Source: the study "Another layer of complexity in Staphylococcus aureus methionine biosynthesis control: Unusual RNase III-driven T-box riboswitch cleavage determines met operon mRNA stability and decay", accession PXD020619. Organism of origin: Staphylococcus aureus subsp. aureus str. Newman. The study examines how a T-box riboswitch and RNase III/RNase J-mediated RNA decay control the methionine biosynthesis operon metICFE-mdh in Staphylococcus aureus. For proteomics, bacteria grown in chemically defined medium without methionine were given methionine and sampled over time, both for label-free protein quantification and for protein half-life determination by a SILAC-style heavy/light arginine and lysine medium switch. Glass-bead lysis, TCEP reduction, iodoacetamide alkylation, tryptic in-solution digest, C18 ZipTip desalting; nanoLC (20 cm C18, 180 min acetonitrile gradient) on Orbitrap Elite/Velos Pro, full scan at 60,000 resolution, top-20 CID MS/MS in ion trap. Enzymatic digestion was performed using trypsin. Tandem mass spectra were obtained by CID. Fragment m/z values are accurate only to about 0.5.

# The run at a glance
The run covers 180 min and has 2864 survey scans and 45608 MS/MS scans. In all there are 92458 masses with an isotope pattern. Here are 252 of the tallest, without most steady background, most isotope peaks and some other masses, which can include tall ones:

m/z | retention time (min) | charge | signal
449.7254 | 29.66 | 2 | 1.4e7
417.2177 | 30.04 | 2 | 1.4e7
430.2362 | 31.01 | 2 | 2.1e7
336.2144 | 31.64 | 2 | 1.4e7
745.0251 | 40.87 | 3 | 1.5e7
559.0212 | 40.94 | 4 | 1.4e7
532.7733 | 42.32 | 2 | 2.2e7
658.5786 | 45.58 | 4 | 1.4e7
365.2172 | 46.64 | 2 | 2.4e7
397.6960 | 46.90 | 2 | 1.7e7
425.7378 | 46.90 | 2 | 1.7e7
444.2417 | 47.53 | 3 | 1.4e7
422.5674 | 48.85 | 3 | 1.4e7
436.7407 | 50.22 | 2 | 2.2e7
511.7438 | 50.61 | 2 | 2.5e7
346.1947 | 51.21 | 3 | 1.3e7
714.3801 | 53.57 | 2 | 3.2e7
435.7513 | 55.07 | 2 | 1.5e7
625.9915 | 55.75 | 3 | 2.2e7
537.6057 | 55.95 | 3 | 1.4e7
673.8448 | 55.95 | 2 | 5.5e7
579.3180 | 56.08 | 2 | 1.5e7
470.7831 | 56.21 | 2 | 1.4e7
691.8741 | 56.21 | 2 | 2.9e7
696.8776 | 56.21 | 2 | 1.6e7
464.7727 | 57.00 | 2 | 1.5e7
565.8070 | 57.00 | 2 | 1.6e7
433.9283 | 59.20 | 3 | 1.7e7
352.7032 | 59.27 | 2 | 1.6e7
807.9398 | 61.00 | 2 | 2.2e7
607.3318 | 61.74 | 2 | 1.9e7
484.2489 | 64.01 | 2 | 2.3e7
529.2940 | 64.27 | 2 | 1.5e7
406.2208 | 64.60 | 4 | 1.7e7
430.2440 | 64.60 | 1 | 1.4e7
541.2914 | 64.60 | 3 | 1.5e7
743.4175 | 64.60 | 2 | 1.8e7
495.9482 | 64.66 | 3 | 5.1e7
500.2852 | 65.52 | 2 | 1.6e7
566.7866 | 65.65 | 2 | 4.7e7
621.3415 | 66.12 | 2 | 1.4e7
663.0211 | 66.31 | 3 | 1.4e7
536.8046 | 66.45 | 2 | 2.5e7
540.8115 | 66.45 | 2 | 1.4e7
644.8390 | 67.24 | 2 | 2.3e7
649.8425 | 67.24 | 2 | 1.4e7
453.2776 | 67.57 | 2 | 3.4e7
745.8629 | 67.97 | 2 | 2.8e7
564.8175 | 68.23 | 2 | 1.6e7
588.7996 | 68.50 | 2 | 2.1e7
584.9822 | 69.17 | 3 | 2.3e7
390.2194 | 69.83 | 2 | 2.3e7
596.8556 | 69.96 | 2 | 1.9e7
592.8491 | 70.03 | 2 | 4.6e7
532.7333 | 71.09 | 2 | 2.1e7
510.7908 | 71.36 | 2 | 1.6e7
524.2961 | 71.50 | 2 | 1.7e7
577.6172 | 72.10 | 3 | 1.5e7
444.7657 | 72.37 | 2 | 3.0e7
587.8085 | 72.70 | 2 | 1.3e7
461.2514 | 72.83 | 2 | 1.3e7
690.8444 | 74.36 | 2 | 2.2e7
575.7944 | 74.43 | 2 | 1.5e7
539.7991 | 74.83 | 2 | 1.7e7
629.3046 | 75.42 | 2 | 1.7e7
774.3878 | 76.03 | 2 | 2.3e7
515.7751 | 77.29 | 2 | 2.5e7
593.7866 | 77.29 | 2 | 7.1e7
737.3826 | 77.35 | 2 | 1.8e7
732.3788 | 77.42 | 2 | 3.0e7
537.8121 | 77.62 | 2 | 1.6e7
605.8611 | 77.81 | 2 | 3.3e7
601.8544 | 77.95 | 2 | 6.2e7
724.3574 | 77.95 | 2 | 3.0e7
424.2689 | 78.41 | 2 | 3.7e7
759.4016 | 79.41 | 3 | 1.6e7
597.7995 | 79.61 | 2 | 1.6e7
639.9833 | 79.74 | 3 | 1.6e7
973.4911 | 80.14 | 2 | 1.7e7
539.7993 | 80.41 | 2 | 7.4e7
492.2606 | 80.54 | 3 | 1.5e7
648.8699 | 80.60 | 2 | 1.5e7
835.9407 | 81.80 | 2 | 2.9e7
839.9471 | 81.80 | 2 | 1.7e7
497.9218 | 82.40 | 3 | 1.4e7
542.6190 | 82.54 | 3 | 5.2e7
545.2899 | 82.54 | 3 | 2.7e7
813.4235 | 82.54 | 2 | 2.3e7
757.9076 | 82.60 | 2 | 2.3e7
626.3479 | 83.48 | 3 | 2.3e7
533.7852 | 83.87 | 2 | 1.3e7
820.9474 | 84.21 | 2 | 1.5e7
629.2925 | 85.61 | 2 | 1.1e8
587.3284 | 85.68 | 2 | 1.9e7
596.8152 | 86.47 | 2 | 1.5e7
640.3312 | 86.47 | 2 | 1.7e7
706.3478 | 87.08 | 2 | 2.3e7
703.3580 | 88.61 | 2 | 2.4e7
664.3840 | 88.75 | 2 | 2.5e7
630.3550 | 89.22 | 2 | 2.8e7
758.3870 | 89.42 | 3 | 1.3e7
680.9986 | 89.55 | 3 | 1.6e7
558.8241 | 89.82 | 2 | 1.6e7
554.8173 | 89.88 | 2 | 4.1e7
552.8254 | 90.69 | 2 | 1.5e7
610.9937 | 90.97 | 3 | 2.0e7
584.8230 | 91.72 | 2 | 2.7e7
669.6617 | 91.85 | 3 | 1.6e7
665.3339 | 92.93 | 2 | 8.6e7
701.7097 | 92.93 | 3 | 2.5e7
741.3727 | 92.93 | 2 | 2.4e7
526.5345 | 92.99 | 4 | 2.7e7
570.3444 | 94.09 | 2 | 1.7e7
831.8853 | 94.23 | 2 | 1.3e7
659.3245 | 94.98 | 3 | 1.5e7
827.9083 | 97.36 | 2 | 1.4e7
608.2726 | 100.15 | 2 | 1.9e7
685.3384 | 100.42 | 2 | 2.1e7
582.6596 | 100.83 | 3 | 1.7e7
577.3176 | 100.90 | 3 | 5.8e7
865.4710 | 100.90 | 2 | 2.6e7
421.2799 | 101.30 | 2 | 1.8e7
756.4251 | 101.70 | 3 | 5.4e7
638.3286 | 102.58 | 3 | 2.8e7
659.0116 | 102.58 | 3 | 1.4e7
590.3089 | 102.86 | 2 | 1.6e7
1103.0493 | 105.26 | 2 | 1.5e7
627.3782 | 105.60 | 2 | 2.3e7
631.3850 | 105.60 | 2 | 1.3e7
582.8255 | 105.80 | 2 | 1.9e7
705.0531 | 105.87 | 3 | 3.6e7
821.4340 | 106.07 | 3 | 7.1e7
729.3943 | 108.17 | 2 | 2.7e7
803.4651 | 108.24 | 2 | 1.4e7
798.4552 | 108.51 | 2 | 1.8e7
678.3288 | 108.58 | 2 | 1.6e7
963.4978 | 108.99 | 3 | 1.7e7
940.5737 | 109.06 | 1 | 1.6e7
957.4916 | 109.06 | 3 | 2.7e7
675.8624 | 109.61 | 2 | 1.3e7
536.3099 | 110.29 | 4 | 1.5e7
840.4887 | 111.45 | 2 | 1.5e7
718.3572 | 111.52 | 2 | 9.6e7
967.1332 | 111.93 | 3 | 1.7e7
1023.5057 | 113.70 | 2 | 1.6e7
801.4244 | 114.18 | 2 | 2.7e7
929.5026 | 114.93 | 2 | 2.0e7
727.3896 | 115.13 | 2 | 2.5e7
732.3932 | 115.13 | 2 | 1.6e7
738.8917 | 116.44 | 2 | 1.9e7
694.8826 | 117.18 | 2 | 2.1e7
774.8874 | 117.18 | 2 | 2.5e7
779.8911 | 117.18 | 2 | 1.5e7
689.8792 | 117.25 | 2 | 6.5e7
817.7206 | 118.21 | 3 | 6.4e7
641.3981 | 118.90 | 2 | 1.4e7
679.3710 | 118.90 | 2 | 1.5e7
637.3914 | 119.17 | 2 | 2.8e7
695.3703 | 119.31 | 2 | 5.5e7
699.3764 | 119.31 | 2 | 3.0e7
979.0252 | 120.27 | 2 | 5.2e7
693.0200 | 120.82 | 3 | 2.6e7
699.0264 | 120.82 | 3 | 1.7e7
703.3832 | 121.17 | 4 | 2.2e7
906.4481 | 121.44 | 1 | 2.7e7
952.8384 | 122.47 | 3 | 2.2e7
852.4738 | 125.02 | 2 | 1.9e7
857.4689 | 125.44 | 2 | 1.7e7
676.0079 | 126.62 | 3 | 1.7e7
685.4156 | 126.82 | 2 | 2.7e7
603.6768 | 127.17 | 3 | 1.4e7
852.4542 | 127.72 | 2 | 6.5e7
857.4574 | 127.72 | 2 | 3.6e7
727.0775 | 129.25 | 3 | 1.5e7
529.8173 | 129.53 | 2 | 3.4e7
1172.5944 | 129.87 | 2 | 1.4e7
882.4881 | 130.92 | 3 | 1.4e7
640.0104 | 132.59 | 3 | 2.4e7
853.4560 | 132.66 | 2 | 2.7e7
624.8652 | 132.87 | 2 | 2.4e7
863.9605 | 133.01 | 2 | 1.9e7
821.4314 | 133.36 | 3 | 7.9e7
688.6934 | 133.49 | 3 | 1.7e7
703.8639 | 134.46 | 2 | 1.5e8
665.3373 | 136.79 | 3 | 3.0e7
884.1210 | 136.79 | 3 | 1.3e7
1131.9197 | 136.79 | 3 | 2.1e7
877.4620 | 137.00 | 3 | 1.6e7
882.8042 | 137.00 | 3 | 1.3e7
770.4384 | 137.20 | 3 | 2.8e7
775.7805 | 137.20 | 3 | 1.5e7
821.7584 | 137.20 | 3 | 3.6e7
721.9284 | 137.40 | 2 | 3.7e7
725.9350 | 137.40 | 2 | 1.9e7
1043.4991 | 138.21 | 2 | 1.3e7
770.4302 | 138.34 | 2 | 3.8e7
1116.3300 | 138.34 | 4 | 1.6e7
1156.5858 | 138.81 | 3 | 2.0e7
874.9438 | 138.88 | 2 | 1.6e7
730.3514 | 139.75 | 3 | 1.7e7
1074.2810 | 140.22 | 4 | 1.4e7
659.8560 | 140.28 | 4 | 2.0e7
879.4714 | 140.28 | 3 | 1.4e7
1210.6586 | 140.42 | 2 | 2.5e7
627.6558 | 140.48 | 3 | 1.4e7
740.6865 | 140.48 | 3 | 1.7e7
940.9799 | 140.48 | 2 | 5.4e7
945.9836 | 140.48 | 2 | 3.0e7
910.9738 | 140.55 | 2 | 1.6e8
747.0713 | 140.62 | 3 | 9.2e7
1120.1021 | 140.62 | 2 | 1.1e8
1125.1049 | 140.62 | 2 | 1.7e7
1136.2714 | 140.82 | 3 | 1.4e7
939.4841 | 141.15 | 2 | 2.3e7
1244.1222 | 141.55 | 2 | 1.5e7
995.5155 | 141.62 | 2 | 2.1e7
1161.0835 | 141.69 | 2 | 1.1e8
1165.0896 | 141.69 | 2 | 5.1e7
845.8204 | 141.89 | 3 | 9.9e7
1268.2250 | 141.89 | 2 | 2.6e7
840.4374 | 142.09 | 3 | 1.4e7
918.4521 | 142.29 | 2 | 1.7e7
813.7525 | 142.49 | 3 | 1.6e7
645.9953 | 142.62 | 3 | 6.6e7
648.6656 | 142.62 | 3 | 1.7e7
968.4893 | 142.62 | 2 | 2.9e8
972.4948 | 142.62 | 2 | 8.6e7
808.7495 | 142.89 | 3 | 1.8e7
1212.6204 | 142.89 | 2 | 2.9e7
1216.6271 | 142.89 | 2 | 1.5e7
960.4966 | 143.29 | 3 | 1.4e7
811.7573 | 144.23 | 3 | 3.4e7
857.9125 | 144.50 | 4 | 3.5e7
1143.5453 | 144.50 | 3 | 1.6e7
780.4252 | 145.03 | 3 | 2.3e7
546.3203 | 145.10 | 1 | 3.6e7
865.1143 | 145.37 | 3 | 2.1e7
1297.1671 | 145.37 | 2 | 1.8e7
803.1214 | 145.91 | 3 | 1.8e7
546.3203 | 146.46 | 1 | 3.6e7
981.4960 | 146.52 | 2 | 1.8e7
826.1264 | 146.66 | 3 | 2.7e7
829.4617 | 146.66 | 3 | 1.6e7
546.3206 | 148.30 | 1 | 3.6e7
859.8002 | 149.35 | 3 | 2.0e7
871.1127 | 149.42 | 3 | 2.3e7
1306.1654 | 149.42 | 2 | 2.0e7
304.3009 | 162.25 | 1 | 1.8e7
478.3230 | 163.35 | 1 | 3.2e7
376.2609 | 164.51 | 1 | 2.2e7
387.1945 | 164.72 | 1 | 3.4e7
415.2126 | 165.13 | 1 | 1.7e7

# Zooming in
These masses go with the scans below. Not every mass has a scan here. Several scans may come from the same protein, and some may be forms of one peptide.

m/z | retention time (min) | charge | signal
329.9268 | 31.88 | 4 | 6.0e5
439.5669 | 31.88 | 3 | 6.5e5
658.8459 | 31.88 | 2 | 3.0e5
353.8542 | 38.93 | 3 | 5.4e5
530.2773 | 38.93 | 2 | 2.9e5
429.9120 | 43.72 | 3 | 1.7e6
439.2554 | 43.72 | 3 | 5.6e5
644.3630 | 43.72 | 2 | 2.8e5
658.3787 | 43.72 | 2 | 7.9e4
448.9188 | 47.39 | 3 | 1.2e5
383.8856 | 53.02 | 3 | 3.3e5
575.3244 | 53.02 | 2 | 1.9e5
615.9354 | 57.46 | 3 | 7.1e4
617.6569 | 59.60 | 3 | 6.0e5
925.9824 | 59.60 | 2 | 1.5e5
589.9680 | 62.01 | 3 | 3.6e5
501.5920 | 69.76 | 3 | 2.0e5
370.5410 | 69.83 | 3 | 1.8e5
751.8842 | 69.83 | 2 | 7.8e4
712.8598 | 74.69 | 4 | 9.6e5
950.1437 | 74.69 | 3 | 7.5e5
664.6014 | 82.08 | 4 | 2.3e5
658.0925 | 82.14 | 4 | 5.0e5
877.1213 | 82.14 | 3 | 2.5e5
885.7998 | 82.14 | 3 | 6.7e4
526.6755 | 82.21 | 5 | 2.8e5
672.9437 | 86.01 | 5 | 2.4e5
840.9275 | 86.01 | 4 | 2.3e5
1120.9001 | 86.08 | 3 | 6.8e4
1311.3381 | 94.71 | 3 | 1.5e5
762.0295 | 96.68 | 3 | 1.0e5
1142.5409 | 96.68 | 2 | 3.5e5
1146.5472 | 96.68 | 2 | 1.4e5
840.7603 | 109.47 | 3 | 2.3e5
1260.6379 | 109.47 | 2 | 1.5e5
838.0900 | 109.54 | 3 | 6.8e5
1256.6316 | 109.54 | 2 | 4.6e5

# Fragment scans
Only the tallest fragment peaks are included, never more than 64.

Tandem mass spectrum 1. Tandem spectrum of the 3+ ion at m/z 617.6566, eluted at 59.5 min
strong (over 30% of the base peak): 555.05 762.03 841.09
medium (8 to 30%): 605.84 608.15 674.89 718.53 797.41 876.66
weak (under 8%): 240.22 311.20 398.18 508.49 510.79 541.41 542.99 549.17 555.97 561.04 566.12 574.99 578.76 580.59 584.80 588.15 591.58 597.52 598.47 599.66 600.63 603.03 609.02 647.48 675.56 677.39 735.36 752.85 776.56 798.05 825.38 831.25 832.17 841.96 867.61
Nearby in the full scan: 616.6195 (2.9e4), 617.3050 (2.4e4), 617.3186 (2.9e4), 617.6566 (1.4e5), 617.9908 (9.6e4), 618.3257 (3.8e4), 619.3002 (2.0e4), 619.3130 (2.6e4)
Identified fragments:
| m/z | ion |
|---|---|
| 841.09 | y(15)^2+ |
| 555.05 | y(15)-H2O^3+ |
| 762.03 | y(13)^2+ |
| 718.53 | y(12)^2+ |
| 876.66 | y(16)^2+ |
| 797.41 | y(14)^2+ |
| 674.89 | y(11)^2+ |
| 867.61 | y(16)-H2O^2+ |
| 561.04 | y(15)^3+ |
| 574.99 | y(9)^2+ |
| 311.20 | b(4)-H2O |
| 776.56 | y(6) |
Assignment: VASASSLSQDEVK[+8.0142]ELNR[+10.0083]
Certainty: confident
Lower-ranked matches: none

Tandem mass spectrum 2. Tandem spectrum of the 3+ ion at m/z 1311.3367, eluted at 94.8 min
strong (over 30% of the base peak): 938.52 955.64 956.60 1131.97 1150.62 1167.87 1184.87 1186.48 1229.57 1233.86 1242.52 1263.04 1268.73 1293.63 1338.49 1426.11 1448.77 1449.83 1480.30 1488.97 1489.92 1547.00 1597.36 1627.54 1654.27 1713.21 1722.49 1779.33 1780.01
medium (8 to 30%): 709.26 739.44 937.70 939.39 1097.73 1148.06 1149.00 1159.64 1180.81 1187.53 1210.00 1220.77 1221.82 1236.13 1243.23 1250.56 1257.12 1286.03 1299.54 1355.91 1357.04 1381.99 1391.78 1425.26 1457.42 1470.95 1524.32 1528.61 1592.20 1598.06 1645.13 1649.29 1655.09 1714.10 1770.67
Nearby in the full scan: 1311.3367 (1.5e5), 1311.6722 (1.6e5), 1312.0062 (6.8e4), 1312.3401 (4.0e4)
Identified fragments:
| m/z | ion |
|---|---|
| 1186.48 | y(33)^3+ |
| 1722.49 | y(32)^2+ |
| 1779.33 | b(33)^2+ or y(33)^2+ |
| 1242.52 | b(22)^2+ |
| 1131.97 | y(22)^2+ |
| 1184.87 | b(21)^2+ |
| 1597.36 | y(30)^2+ |
| 1654.27 | y(31)^2+ |
| 955.64 | b(8) |
| 1150.62 | y(11) |
| 1547.00 | y(29)^2+ |
| 1448.77 | y(14) |
| 1425.26 | y(27)^2+ |
| 1381.99 | y(26)^2+ |
| 1470.95 | b(27)^2+ |
| 1299.54 | b(11) |
| 1391.78 | b(25)^2+ |
| 1210.00 | y(23)^2+ |
| 739.44 | b(6) |
Assignment: EVFIHLTDKSETIRPELSN[+0.9840]ASDKVASASSLSQDEVK
Certainty: likely
Lower-ranked matches: none

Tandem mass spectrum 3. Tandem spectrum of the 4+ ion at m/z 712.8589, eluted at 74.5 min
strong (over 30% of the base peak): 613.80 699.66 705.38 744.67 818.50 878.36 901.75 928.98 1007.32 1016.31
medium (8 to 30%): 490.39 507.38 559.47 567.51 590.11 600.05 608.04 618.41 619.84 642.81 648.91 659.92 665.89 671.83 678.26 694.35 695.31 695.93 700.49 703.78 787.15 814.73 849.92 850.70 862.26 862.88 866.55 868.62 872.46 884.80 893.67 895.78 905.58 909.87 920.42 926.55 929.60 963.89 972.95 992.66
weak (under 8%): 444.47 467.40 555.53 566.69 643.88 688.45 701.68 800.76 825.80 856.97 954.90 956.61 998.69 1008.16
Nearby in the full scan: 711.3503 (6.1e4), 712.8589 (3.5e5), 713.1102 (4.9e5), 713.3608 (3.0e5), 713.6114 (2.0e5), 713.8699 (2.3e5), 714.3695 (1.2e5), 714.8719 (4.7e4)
Identified fragments:
| m/z | ion |
|---|---|
| 705.38 | y(6) |
| 901.75 | b(26)^3+ |
| 818.50 | y(7) |
| 744.67 | b(22)^3+ |
| 878.36 | y(25)^3+ |
| 1016.31 | b(20)^2+ |
| 928.98 | b(18)^2+ |
| 600.05 | b(11)^2+ |
| 849.92 | b(16)^2+ |
| 618.41 | y(5) |
| 893.67 | b(17)^2+ |
| 814.73 | b(15)^2+ |
| 905.58 | y(8) |
| 507.38 | b(9)^2+ |
| 490.39 | y(4) |
| 992.66 | y(9) |
| 926.55 | b(8) |
| 688.45 | y(6)-NH3 |
Assignment: SETIRPELSNASDKVASASSLSQDEVK
Certainty: confident
Lower-ranked matches: none

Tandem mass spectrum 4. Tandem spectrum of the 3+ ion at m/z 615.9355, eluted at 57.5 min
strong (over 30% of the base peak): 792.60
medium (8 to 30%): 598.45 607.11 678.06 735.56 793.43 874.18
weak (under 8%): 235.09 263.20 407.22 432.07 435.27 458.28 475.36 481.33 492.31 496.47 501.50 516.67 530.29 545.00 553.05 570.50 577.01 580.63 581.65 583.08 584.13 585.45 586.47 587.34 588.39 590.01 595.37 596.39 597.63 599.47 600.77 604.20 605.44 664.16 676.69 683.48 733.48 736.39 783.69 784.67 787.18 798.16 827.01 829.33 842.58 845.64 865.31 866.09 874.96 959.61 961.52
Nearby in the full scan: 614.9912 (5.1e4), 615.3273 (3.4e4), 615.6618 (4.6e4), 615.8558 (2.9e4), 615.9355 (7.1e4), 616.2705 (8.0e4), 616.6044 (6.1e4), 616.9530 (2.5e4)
Identified fragments:
| m/z | ion |
|---|---|
| 792.60 | y(13)^2+ |
| 874.18 | y(14)^2+ |
| 735.56 | y(12)^2+ |
| 678.06 | y(11)^2+ |
| 235.09 | a(2) |
| 583.08 | y(14)^3+ |
| 263.20 | b(2) |
| 587.34 | y(10)-H2O^2+ |
| 496.47 | y(8)^2+ |
Assignment: VYNDYSIEEHN[+0.9840]GNYK
Certainty: likely
Lower-ranked matches: none

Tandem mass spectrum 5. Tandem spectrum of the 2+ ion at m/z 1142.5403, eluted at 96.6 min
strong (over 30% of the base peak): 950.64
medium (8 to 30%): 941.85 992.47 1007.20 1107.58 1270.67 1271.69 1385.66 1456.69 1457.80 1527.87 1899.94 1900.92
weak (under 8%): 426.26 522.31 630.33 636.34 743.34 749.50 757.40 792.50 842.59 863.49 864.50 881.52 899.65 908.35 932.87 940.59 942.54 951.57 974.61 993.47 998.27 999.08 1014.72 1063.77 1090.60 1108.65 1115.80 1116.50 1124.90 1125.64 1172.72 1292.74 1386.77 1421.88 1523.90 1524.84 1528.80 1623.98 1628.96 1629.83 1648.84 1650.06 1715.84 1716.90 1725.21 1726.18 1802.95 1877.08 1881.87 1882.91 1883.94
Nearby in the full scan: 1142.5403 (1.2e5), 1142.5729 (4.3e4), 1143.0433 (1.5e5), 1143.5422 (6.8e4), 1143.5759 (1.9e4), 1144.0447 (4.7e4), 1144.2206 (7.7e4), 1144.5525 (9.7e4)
Identified fragments:
| m/z | ion |
|---|---|
| 950.64 | y(17)^2+ |
| 1899.94 | y(17) |
| 1007.20 | y(18)^2+ |
| 1900.92 | y(17) isotope |
| 1385.66 | y(11) |
| 1456.69 | y(12) |
| 1270.67 | y(10) |
| 992.47 | y(8) |
| 1107.58 | y(9) |
| 1527.87 | y(13) |
| 1457.80 | y(12) isotope |
| 1271.69 | y(10) isotope |
| 863.49 | y(7) |
| 1386.77 | y(11) isotope |
| 1063.77 | y(19)^2+ |
| 1108.65 | y(9) isotope |
| 1715.84 | y(15) |
| 636.34 | y(5) |
| 1528.80 | y(13) isotope |
| 993.47 | y(8) isotope |
| 1716.90 | y(15) isotope |
| 1882.91 | y(17)-NH3 |
| 749.50 | y(6) |
| 1421.88 | b(14) |
| 522.31 | y(4) |
| 1883.94 | y(17)-NH3 isotope |
| 1648.84 | b(16) |
| 1292.74 | b(13) |
| 899.65 | b(10) |
| 1881.87 | y(17)-H2O |
| 881.52 | b(10)-H2O |
| 1014.72 | b(11) |
| 757.40 | b(8) |
| 1090.60 | y(9)-NH3 |
| 864.50 | y(7) isotope |
Assignment: SALLPSSTAADYDENLNNNFK
Certainty: confident
Lower-ranked matches: none

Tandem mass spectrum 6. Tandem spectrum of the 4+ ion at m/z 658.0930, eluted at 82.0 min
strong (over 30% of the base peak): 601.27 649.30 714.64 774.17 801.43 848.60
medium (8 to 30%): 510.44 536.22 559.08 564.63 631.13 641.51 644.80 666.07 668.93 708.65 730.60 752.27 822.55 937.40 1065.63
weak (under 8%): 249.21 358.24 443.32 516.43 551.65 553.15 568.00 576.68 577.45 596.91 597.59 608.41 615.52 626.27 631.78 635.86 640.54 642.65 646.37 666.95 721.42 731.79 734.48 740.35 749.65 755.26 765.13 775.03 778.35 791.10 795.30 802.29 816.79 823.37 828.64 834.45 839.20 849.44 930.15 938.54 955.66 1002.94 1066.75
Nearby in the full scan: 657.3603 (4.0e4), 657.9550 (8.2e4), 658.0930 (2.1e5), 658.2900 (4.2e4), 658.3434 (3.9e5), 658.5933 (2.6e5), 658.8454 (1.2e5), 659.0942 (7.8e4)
Identified fragments:
| m/z | ion |
|---|---|
| 714.64 | y(19)^3+ |
| 801.43 | y(21)^3+ |
| 774.17 | y(14)^2+ |
| 668.93 | y(18)^3+ |
| 559.08 | y(10)^2+ or y(15)^3+ |
| 752.27 | y(20)^3+ |
| 666.07 | y(12)^2+ |
| 631.13 | y(17)^3+ |
| 730.60 | y(13)^2+ |
| 822.55 | b(7)-H2O or b(22)-H2O^3+ |
| 641.51 | b(11)-H2O^2+ |
| 510.44 | y(14)-H2O^3+ |
| 1065.63 | b(9)-H2O |
| 615.52 | y(11)^2+ |
| 608.41 | b(5)-H2O |
| 626.27 | b(5) |
| 955.66 | b(8) |
| 358.24 | b(3)-H2O |
| 1066.75 | b(9)-H2O isotope |
| 734.48 | y(7) |
Assignment: EVFIHLTDKSETIRPELSNASDK
Certainty: confident
Lower-ranked matches: none

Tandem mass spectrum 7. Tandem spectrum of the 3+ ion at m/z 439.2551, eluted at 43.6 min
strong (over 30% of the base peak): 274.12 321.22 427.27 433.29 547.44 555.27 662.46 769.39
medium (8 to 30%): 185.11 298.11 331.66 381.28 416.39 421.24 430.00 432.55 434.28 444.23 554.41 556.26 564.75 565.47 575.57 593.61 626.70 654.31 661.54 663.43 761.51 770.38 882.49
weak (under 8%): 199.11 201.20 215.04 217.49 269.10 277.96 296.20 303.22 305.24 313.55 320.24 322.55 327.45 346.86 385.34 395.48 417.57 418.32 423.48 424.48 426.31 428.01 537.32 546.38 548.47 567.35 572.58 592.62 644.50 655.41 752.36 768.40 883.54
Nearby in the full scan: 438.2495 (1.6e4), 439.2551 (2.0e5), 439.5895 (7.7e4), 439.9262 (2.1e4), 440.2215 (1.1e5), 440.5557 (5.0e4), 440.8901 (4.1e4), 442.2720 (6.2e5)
Identified fragments:
| m/z | ion |
|---|---|
| 555.27 | b(4) |
| 662.46 | y(5) |
| 274.12 | y(4)^2+ |
| 769.39 | b(6) |
| 547.44 | y(4) |
| 321.22 | y(2) |
| 427.27 | b(3) |
| 433.29 | prec-H2O^3+ |
| 185.11 | y(1) |
| 331.66 | y(5)^2+ |
| 654.31 | b(5) |
| 434.28 | y(3) |
| 556.26 | b(4) isotope |
| 882.49 | b(7) |
| 575.57 | y(9)^2+ |
| 381.28 | y(6)^2+ |
| 298.11 | b(2) |
| 770.38 | b(6) isotope |
| 663.43 | y(5) isotope |
| 761.51 | y(6) |
| 416.39 | y(3)-H2O |
| 752.36 | b(6)-NH3 |
| 537.32 | b(4)-H2O |
| 385.34 | b(6)^2+ |
| 655.41 | b(5) isotope |
| 548.47 | y(4) isotope |
| 303.22 | y(2)-H2O |
| 883.54 | b(7) isotope |
Assignment: R[+10.0083]MEQVDLIK[+8.0142]R[+10.0083]
Certainty: confident
Lower-ranked matches: none

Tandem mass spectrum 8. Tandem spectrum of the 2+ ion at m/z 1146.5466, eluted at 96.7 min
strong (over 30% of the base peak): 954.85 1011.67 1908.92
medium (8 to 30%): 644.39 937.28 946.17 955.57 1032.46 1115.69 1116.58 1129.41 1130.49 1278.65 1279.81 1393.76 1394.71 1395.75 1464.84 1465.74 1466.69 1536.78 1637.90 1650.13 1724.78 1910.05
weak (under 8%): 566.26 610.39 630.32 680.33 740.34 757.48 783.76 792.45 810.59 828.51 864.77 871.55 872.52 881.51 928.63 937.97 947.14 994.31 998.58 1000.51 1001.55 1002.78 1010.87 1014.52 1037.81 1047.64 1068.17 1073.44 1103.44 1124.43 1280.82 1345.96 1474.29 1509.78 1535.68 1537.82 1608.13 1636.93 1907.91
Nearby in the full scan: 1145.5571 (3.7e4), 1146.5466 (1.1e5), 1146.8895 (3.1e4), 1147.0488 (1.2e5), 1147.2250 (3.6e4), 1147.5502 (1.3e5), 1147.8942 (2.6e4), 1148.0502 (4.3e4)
Relative to scan 5, the neutral mass is about 8.01 Da heavier. Shared peaks include scan 5's b(11). Shifted by that mass: scan 5's y(5) to 644.39, y(7) to 871.55, y(8) to 1000.51, y(9) to 1115.69, y(10) to 1278.65.
Identified fragments:
| m/z | ion |
|---|---|
| 954.85 | y(17)^2+ |
| 1465.74 | y(12) isotope |
| 1393.76 | y(11) |
| 1464.84 | y(12) |
| 1394.71 | y(11) isotope |
| 1278.65 | y(10) |
| 1115.69 | y(9) |
| 644.39 | y(5) |
| 1279.81 | y(10) isotope |
| 1000.51 | y(8) |
| 871.55 | y(7) |
| 1907.91 | y(17) |
| 810.59 | b(9)-H2O |
| 1636.93 | y(14) |
| 1014.52 | b(11) |
| 881.51 | b(10)-H2O |
| 828.51 | b(9) |
| 1103.44 | y(20)^2+ |
Assignment: SALLPSSTAADYDENLNNNFK[+8.0142]
Certainty: confident
Lower-ranked matches: none

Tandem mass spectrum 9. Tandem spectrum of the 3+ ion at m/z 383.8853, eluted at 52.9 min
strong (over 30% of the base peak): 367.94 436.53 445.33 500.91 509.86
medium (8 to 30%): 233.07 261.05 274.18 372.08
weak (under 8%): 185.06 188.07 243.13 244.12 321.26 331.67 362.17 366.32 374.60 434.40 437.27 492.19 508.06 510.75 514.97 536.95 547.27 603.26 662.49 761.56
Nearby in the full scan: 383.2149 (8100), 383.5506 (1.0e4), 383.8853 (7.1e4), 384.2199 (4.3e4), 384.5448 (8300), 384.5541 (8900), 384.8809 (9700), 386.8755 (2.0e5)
Relative to scan 7, the neutral mass is about 166.11 Da lighter. The peaks in common include that scan's y(2), y(3), y(4), y(4)^2+, y(5), y(5)^2+ and y(6). Moved by the same mass: that scan's b(3) to 261.05 (b(2) here), b(6) to 603.26 (b(5) here).
Identified fragments:
| m/z | ion |
|---|---|
| 509.86 | y(8)^2+ |
| 445.33 | y(7)^2+ |
| 436.53 | y(7)-H2O^2+ |
| 500.91 | y(8)-H2O^2+ |
| 372.08 | b(3)-NH3 |
| 274.18 | y(4)^2+ |
| 261.05 | b(2) |
| 233.07 | a(2) |
| 547.27 | y(4) |
| 331.67 | y(5)^2+ |
| 321.26 | y(2) |
| 662.49 | y(5) |
| 603.26 | b(5) |
| 434.40 | y(3) |
| 761.56 | y(6) |
Assignment: MEQVDLIK[+8.0142]R[+10.0083]
Certainty: confident
Lower-ranked matches: none

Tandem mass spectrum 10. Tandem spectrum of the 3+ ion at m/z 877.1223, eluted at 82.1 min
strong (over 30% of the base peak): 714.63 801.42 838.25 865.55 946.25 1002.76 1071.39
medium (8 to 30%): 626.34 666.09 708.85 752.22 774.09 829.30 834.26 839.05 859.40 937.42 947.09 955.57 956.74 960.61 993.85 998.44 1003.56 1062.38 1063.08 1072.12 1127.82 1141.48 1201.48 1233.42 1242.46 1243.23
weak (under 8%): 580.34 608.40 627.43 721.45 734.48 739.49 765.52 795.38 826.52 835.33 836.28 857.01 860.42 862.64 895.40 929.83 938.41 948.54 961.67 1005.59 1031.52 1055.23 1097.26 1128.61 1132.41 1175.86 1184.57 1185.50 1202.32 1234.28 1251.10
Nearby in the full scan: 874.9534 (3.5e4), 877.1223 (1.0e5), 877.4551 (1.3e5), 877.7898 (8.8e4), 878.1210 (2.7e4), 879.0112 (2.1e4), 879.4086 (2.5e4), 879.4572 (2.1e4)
Same neutral mass as scan 6, at another charge and at about the same time. Recurring here: that scan's b(5), b(8), y(7), y(12)^2+, y(14)^2+, y(19)^3+, y(20)^3+ and y(21)^3+.
Identified fragments:
| m/z | ion |
|---|---|
| 1071.39 | y(19)^2+ |
| 838.25 | y(15)^2+ |
| 1002.76 | y(18)^2+ |
| 946.25 | y(17)^2+ |
| 801.42 | y(21)^3+ |
| 714.63 | y(19)^3+ |
| 1242.46 | b(22)^2+ |
| 1201.48 | y(21)^2+ |
| 752.22 | y(20)^3+ |
| 666.09 | y(12)^2+ |
| 834.26 | y(22)^3+ |
| 1127.82 | y(20)^2+ |
| 955.57 | b(8) |
| 774.09 | y(14)^2+ |
| 960.61 | y(9) |
| 1141.48 | b(20)^2+ |
| 956.74 | b(8) isotope |
| 626.34 | b(5) |
| 608.40 | b(5)-H2O |
| 739.49 | b(6) |
| 895.40 | y(16)^2+ |
| 961.67 | y(9) isotope |
| 734.48 | y(7) |
| 1184.57 | b(21)^2+ |
| 948.54 | b(16)^2+ |
| 627.43 | b(5) isotope |
Assignment: EVFIHLTDKSETIRPELSNASDK
Certainty: confident
Lower-ranked matches: none

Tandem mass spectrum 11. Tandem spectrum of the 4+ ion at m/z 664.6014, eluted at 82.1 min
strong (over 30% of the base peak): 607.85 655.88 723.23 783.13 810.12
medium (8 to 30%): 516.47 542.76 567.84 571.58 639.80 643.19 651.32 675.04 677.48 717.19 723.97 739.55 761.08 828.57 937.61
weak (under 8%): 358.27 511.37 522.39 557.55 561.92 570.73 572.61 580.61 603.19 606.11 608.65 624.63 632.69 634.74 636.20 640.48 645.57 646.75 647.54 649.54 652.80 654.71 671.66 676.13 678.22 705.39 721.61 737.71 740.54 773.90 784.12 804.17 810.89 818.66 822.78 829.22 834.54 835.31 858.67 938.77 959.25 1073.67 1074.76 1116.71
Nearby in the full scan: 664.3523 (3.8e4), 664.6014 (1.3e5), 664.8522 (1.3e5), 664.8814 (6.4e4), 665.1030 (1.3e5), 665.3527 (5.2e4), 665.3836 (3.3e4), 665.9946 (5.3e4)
Against scan 6, this peptide measures about 26.03 Da heavier. Moved by the same mass, divided by the ion's charge: scan 6's y(17)^3+ to 639.80, y(18)^3+ to 677.48, y(19)^3+ to 723.23, y(21)^3+ to 810.12.
Identified fragments:
| m/z | ion |
|---|---|
| 810.12 | y(21)^3+ |
| 723.23 | y(19)^3+ |
| 783.13 | y(14)^2+ |
| 675.04 | y(12)^2+ |
| 567.84 | y(15)^3+ or y(10)^2+ |
| 677.48 | y(18)^3+ |
| 739.55 | y(13)^2+ or b(6) |
| 639.80 | y(17)^3+ |
| 516.47 | y(14)-H2O^3+ |
| 937.61 | b(8)-H2O |
| 938.77 | b(8)-H2O isotope |
| 1073.67 | b(9)-H2O |
| 358.27 | b(3)-H2O |
| 1074.76 | b(9)-H2O isotope |
Assignment: EVFIHLTDK[+8.0142]SETIR[+10.0083]PELSNASDK[+8.0142]
Certainty: confident
Lower-ranked matches: none

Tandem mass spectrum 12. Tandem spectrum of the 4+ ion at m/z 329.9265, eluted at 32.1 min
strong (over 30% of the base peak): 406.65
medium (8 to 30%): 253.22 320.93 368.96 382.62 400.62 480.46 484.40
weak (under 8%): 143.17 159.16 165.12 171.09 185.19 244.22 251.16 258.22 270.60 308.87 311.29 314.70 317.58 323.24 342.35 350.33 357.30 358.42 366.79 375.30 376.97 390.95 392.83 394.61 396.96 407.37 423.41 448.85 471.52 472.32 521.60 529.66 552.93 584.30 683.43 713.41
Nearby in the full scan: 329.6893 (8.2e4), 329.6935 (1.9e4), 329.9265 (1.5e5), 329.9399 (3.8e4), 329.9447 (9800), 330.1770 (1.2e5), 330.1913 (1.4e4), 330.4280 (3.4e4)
Identified fragments:
| m/z | ion |
|---|---|
| 406.65 | b(7)^2+ or y(10)^3+ |
| 253.22 | y(4)^2+ |
| 400.62 | y(10)-H2O^3+ |
| 368.96 | y(9)^3+ |
| 484.40 | y(8)^2+ |
| 375.30 | y(6)^2+ |
| 308.87 | y(5)-H2O^2+ |
| 342.35 | b(6)^2+ |
Assignment: VIHAFDETKEK
Certainty: confident
Lower-ranked matches: none

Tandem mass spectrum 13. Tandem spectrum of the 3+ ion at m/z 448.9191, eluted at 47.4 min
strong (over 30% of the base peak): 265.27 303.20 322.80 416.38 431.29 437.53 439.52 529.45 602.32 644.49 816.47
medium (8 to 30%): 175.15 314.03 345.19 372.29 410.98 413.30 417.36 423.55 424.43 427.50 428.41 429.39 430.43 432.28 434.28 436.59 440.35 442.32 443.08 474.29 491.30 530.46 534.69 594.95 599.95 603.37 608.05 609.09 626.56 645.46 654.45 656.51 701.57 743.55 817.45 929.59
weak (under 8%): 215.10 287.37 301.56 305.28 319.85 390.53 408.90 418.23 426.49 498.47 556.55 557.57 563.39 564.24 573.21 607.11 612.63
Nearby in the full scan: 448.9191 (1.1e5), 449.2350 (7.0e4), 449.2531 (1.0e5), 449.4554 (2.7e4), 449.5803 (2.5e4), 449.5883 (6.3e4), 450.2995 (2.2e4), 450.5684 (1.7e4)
Identified fragments:
| m/z | ion |
|---|---|
| 602.32 | b(4) |
| 644.49 | y(5) |
| 529.45 | y(4) |
| 416.38 | y(3) |
| 265.27 | y(4)^2+ |
| 816.47 | b(6) |
| 303.20 | y(2) |
| 322.80 | y(5)^2+ |
| 474.29 | b(3) |
| 645.46 | y(5) isotope |
| 603.37 | b(4) isotope |
| 436.59 | y(7)^2+ |
| 345.19 | b(2) |
| 743.55 | y(6) |
| 427.50 | y(7)-H2O^2+ |
| 443.08 | prec-H2O^3+ |
| 372.29 | y(6)^2+ |
| 175.15 | y(1) |
| 817.45 | b(6) isotope |
| 530.46 | y(4) isotope |
| 417.36 | y(3) isotope |
| 929.59 | b(7) |
| 408.90 | b(6)^2+ |
Assignment: [+57.0215]-RMEQVDLIKR
Certainty: likely
Lower-ranked matches: none

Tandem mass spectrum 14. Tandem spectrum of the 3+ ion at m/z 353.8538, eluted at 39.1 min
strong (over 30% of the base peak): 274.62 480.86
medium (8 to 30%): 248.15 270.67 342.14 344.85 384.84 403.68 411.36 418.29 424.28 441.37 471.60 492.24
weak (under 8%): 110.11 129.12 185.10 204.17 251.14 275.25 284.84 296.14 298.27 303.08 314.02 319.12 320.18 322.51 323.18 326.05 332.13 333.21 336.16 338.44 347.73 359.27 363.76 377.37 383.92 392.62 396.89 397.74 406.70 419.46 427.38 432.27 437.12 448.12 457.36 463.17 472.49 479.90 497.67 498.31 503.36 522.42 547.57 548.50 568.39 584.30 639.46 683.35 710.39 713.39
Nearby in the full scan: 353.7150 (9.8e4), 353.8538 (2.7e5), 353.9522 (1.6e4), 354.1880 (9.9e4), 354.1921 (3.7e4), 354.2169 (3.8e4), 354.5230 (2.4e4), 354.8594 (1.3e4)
Identified fragments:
| m/z | ion |
|---|---|
| 480.86 | y(8)^2+ |
| 424.28 | y(7)^2+ |
| 342.14 | b(6)^2+ |
| 248.15 | y(2) |
| 492.24 | y(4) |
| 710.39 | y(6) |
| 683.35 | b(6) |
| 110.11 | immonium H |
| 568.39 | b(5) |
Assignment: VIHAFDETK
Certainty: confident
Lower-ranked matches: none

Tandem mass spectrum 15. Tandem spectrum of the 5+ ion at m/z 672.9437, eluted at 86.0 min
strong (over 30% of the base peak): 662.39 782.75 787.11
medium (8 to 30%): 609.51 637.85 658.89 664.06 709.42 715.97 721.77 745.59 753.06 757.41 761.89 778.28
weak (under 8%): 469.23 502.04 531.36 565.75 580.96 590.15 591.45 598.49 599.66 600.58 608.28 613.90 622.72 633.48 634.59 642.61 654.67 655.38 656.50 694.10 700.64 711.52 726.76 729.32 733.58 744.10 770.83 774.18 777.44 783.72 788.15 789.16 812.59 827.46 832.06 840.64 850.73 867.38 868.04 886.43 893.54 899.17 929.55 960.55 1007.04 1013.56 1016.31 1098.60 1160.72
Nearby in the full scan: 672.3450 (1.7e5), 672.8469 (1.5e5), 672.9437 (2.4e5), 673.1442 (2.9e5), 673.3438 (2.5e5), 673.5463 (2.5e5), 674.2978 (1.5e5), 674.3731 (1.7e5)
Identified fragments:
| m/z | ion |
|---|---|
| 787.11 | b(23)^3+ |
| 753.06 | y(13)^2+ |
| 609.51 | y(10)^2+ |
| 709.42 | y(12)^2+ or b(21)-H2O^3+ |
| 721.77 | y(20)^3+ |
| 745.59 | y(21)^3+ |
| 1013.56 | b(9) |
| 832.06 | y(15)^2+ |
| 531.36 | y(4) |
Assignment: SETIRPELSNASDKVASASSLSQDEVKELNR
Certainty: confident
Lower-ranked matches: none

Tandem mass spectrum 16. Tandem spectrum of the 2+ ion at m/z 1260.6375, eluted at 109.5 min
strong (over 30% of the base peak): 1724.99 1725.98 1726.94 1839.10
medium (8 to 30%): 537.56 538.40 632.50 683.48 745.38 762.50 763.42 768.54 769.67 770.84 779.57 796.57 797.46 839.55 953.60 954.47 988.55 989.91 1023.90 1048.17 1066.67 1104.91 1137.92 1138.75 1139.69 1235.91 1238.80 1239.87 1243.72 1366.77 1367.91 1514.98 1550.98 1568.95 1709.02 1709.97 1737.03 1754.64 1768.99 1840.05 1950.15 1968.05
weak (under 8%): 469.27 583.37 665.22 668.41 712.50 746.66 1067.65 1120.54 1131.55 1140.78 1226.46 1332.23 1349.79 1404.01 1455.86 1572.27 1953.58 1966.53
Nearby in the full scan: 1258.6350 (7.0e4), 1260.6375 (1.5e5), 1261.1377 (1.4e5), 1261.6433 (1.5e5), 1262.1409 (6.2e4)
Identified fragments:
| m/z | ion |
|---|---|
| 1724.99 | y(16) |
| 796.57 | b(7) |
| 1238.80 | y(12) |
| 779.57 | b(7)-NH3 |
| 953.60 | y(9) |
| 768.54 | y(7) |
| 683.48 | b(6) |
| 538.40 | b(5)-NH3 |
| 1239.87 | y(12) isotope |
| 1066.67 | y(10) |
| 1366.77 | y(13) |
| 839.55 | y(8) |
| 1550.98 | b(14)-NH3 |
| 769.67 | y(7) isotope |
| 797.46 | b(7) isotope |
| 537.56 | b(5)-H2O |
| 1067.65 | y(10) isotope |
| 1120.54 | y(11)-NH3 |
| 1349.79 | y(13)-NH3 |
| 469.27 | y(4) |
| 583.37 | y(5) |
Assignment: NQALQQLPNFQTALNAANNEANK[+8.0142]
Certainty: confident
Lower-ranked matches: none

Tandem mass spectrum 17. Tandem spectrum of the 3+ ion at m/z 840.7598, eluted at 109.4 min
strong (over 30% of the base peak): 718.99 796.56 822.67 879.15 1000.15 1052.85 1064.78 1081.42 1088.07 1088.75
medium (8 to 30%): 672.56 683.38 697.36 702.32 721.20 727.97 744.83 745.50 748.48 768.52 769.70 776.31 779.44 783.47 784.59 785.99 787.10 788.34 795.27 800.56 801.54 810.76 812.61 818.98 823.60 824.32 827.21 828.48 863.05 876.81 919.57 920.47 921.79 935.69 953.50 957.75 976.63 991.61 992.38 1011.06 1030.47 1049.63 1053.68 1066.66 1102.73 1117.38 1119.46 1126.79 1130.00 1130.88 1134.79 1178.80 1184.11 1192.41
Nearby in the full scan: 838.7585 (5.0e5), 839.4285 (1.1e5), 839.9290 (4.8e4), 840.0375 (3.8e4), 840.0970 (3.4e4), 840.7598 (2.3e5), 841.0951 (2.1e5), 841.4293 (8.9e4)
Same neutral mass as scan 16, in a different charge state and at about the same time. Recurring here: scan 16's b(6), b(7), y(7), y(9) and y(10).
Identified fragments:
| m/z | ion |
|---|---|
| 796.56 | b(7) |
| 718.99 | b(13)-H2O^2+ |
| 953.50 | y(9) |
| 863.05 | y(16)^2+ |
| 1126.79 | b(21)^2+ or a(10) |
| 919.57 | y(17)^2+ |
| 768.52 | y(7) |
| 683.38 | b(6) |
| 697.36 | y(6) |
| 1066.66 | y(10) |
| 784.59 | b(14)^2+ |
| 769.70 | y(7) isotope |
| 727.97 | b(13)^2+ |
Assignment: NQALQQLPNFQTALNAANNEANK[+8.0142]
Certainty: likely
Lower-ranked matches: none

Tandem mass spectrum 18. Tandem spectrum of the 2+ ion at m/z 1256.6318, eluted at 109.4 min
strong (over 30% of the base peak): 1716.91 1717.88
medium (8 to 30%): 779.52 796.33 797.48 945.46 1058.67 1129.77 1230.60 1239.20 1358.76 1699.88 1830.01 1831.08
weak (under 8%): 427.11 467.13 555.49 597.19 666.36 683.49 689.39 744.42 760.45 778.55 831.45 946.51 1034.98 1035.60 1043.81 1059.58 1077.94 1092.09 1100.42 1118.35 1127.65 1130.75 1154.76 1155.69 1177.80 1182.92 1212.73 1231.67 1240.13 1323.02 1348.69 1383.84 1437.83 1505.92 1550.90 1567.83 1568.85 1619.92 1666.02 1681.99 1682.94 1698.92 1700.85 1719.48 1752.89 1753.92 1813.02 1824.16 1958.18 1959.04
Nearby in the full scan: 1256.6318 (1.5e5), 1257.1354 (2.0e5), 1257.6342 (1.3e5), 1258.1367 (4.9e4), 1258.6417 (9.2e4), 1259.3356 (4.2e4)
Compared with scan 16, this peptide measures about 8.01 Da lighter. Shared peaks include that scan's b(6) and b(7). Moved by the same mass: that scan's y(7) to 760.45, y(8) to 831.45, y(9) to 945.46, y(10) to 1058.67, y(12) to 1230.60.
Identified fragments:
| m/z | ion |
|---|---|
| 1716.91 | y(16) |
| 1717.88 | y(16) isotope |
| 1830.01 | y(17) |
| 1230.60 | y(12) |
| 945.46 | y(9) |
| 796.33 | b(7) |
| 1129.77 | y(11) |
| 1699.88 | y(16)-NH3 |
| 779.52 | b(7)-NH3 |
| 797.48 | b(7) isotope |
| 1358.76 | y(13) |
| 1058.67 | y(10) |
| 1831.08 | y(17) isotope |
| 666.36 | b(6)-NH3 |
| 760.45 | y(7) |
| 1231.67 | y(12) isotope |
| 689.39 | y(6) |
| 1958.18 | y(18) |
| 1505.92 | y(14) |
| 1567.83 | b(14) |
| 1700.85 | y(16)-NH3 isotope |
| 831.45 | y(8) |
| 1100.42 | y(20)^2+ |
| 1681.99 | b(15) |
| 555.49 | b(5) |
| 946.51 | y(9) isotope |
| 683.49 | b(6) |
| 1130.75 | y(11) isotope |
| 1568.85 | b(14) isotope |
| 1752.89 | b(16) |
| 1154.76 | b(10) |
| 1043.81 | y(19)^2+ |
| 1059.58 | y(10) isotope |
| 1824.16 | b(17) |
| 1383.84 | b(12) |
| 1619.92 | y(15) |
| 1813.02 | y(17)-NH3 |
| 1155.69 | b(10) isotope |
| 1698.92 | y(16)-H2O |
| 1682.94 | b(15) isotope |
| 1959.04 | y(18) isotope |
| 1437.83 | b(13)-NH3 |
| 1753.92 | b(16) isotope |
| 1550.90 | b(14)-NH3 |
| 778.55 | b(7)-H2O |
| 1212.73 | y(12)-H2O |
Assignment: NQALQQLPNFQTALNAANNEANK
Certainty: confident
Lower-ranked matches: none

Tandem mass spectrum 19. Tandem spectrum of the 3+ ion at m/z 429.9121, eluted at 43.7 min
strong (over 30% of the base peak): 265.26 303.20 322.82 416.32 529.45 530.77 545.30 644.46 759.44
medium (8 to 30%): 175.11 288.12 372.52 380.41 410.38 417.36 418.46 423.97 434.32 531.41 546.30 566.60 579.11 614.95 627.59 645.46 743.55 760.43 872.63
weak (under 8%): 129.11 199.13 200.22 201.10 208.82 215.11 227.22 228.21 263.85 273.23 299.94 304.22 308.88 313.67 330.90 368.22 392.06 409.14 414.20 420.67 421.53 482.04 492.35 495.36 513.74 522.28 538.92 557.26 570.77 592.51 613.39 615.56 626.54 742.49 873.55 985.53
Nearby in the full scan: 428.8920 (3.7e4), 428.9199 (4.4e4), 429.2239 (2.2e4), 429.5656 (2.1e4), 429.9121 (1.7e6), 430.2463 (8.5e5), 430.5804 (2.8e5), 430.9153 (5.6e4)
Identified fragments:
| m/z | ion |
|---|---|
| 644.46 | y(5) |
| 545.30 | b(4) |
| 416.32 | y(3) |
| 759.44 | b(6) |
| 265.26 | y(4)^2+ |
| 529.45 | y(4) |
| 303.20 | y(2) |
| 322.82 | y(5)^2+ or b(5)^2+ |
| 645.46 | y(5) isotope |
| 423.97 | prec-H2O^3+ |
| 760.43 | b(6) isotope |
| 546.30 | b(4) isotope |
| 175.11 | y(1) |
| 566.60 | y(9)^2+ |
| 743.55 | y(6) |
| 372.52 | y(6)^2+ |
| 288.12 | b(2) |
| 872.63 | b(7) |
| 380.41 | b(6)^2+ |
| 273.23 | b(4)^2+ |
| 985.53 | b(8) |
| 129.11 | a(1) |
| 873.55 | b(7) isotope |
Assignment: RMEQVDLIKR
Certainty: confident
Lower-ranked matches: none

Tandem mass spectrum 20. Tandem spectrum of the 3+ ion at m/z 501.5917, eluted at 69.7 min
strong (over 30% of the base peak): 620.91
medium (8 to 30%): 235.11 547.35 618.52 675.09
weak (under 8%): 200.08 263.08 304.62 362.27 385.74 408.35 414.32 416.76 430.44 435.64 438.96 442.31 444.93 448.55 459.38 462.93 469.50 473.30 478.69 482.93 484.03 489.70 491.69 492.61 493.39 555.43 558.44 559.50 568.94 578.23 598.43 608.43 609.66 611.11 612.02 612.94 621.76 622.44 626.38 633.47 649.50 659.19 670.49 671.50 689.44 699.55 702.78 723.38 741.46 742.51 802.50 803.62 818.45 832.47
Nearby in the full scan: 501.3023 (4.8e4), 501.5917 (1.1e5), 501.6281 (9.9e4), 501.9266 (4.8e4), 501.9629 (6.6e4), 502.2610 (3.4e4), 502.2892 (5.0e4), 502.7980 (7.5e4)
Identified fragments:
| m/z | ion |
|---|---|
| 620.91 | y(11)^2+ |
| 675.09 | b(12)^2+ |
| 547.35 | y(10)^2+ |
| 235.11 | a(2) |
| 263.08 | b(2) |
| 670.49 | y(12)^2+ |
| 626.38 | b(5)-H2O |
Assignment: YVFSFK[+8.0142]DPNANGK[+8.0142]
Certainty: confident
Lower-ranked matches: none

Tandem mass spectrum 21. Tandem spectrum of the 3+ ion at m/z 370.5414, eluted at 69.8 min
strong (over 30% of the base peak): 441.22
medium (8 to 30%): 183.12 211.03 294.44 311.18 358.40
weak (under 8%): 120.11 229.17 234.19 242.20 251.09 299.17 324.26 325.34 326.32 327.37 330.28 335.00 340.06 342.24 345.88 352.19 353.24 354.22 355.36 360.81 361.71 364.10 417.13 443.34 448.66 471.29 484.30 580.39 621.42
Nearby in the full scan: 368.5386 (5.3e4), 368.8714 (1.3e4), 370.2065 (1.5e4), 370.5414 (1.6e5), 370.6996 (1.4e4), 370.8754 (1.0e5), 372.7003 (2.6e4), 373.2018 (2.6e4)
Against scan 10, this peptide measures about 1519.74 Da lighter. Shifted by that mass, divided by the ion's charge: scan 10's y(19)^2+ to 311.18 (y(5)^2+ here), y(21)^2+ to 441.22 (y(7)^2+ here), y(21)^3+ to 294.44 (y(7)^3+ here).
Identified fragments:
| m/z | ion |
|---|---|
| 441.22 | y(7)^2+ |
| 294.44 | y(7)^3+ |
| 311.18 | y(5)^2+ |
| 211.03 | b(2)-H2O |
| 484.30 | y(4) |
| 471.29 | b(4)-H2O |
Assignment: EVFIHLTDK[+8.0142]
Certainty: likely
Lower-ranked matches: none

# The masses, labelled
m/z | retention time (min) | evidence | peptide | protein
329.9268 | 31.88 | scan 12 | VIHAFDETKEK | mgrA
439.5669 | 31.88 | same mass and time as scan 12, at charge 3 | VIHAFDETKEK | mgrA
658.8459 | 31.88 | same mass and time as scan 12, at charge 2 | VIHAFDETKEK | mgrA
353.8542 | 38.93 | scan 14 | VIHAFDETK | mgrA
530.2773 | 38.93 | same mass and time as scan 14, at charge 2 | VIHAFDETK | mgrA
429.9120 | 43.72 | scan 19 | RMEQVDLIKR | mgrA
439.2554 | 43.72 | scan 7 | R[+10.0083]MEQVDLIK[+8.0142]R[+10.0083] | mgrA
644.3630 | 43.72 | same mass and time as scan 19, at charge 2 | RMEQVDLIKR | mgrA
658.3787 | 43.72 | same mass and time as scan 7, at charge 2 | R[+10.0083]MEQVDLIK[+8.0142]R[+10.0083] | mgrA
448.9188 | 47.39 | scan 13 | [+57.0215]-RMEQVDLIKR (uncertain) | mgrA, if the peptide is right
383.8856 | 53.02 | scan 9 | MEQVDLIK[+8.0142]R[+10.0083] | mgrA
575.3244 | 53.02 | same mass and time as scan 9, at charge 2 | MEQVDLIK[+8.0142]R[+10.0083] | mgrA
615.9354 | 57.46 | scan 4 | VYNDYSIEEHN[+0.9840]GNYK (uncertain) | Uncharacterized protein (A0A0H3KA57), if the peptide is right
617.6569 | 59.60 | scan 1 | VASASSLSQDEVK[+8.0142]ELNR[+10.0083] | mgrA
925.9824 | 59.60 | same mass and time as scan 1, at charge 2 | VASASSLSQDEVK[+8.0142]ELNR[+10.0083] | mgrA
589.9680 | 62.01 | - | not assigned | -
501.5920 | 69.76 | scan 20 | YVFSFK[+8.0142]DPNANGK[+8.0142] | Uncharacterized protein (A0A0H3KA57)
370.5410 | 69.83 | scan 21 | EVFIHLTDK[+8.0142] (uncertain) | mgrA, if the peptide is right
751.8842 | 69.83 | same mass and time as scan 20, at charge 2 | YVFSFK[+8.0142]DPNANGK[+8.0142] | Uncharacterized protein (A0A0H3KA57)
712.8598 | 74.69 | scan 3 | SETIRPELSNASDKVASASSLSQDEVK | mgrA
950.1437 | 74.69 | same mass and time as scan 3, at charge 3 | SETIRPELSNASDKVASASSLSQDEVK | mgrA
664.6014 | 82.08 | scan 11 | EVFIHLTDK[+8.0142]SETIR[+10.0083]PELSNASDK[+8.0142] | mgrA
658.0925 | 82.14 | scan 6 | EVFIHLTDKSETIRPELSNASDK | mgrA
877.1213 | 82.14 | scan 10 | EVFIHLTDKSETIRPELSNASDK | mgrA
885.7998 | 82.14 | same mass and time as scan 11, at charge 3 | EVFIHLTDK[+8.0142]SETIR[+10.0083]PELSNASDK[+8.0142] | mgrA
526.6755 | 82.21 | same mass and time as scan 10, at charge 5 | EVFIHLTDKSETIRPELSNASDK | mgrA
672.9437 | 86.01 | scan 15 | SETIRPELSNASDKVASASSLSQDEVKELNR | mgrA
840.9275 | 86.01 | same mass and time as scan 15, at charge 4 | SETIRPELSNASDKVASASSLSQDEVKELNR | mgrA
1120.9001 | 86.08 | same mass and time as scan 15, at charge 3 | SETIRPELSNASDKVASASSLSQDEVKELNR | mgrA
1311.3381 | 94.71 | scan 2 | EVFIHLTDKSETIRPELSN[+0.9840]ASDKVASASSLSQDEVK (uncertain) | mgrA, if the peptide is right
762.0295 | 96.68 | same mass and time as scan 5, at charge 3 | SALLPSSTAADYDENLNNNFK | camS
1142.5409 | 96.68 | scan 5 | SALLPSSTAADYDENLNNNFK | camS
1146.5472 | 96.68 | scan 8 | SALLPSSTAADYDENLNNNFK[+8.0142] | camS
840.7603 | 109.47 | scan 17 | NQALQQLPNFQTALNAANNEANK[+8.0142] (uncertain) | Uncharacterized protein (A0A0H3KA57), if the peptide is right
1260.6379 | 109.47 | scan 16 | NQALQQLPNFQTALNAANNEANK[+8.0142] | Uncharacterized protein (A0A0H3KA57)
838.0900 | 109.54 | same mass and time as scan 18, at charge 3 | NQALQQLPNFQTALNAANNEANK | Uncharacterized protein (A0A0H3KA57)
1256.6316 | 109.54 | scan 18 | NQALQQLPNFQTALNAANNEANK | Uncharacterized protein (A0A0H3KA57)

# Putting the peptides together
- Scans 1, 3, 6, 7, 9, 10, 11, 12, 14, 15 and 19: 8 peptides of HTH-type transcriptional regulator MgrA (mgrA, P0C1S0). These scans cover residues 75-84, 93-132 and 137-147 of its 147 residues. Scans 2, 13 and 21 may belong here too.
- Scans 16, 18 and 20: 2 peptides of Uncharacterized protein (NWMN_2270, A0A0H3KA57). These scans cover residues 132-154 and 176-188 of its 209 residues. Scans 4 and 17 may belong here too.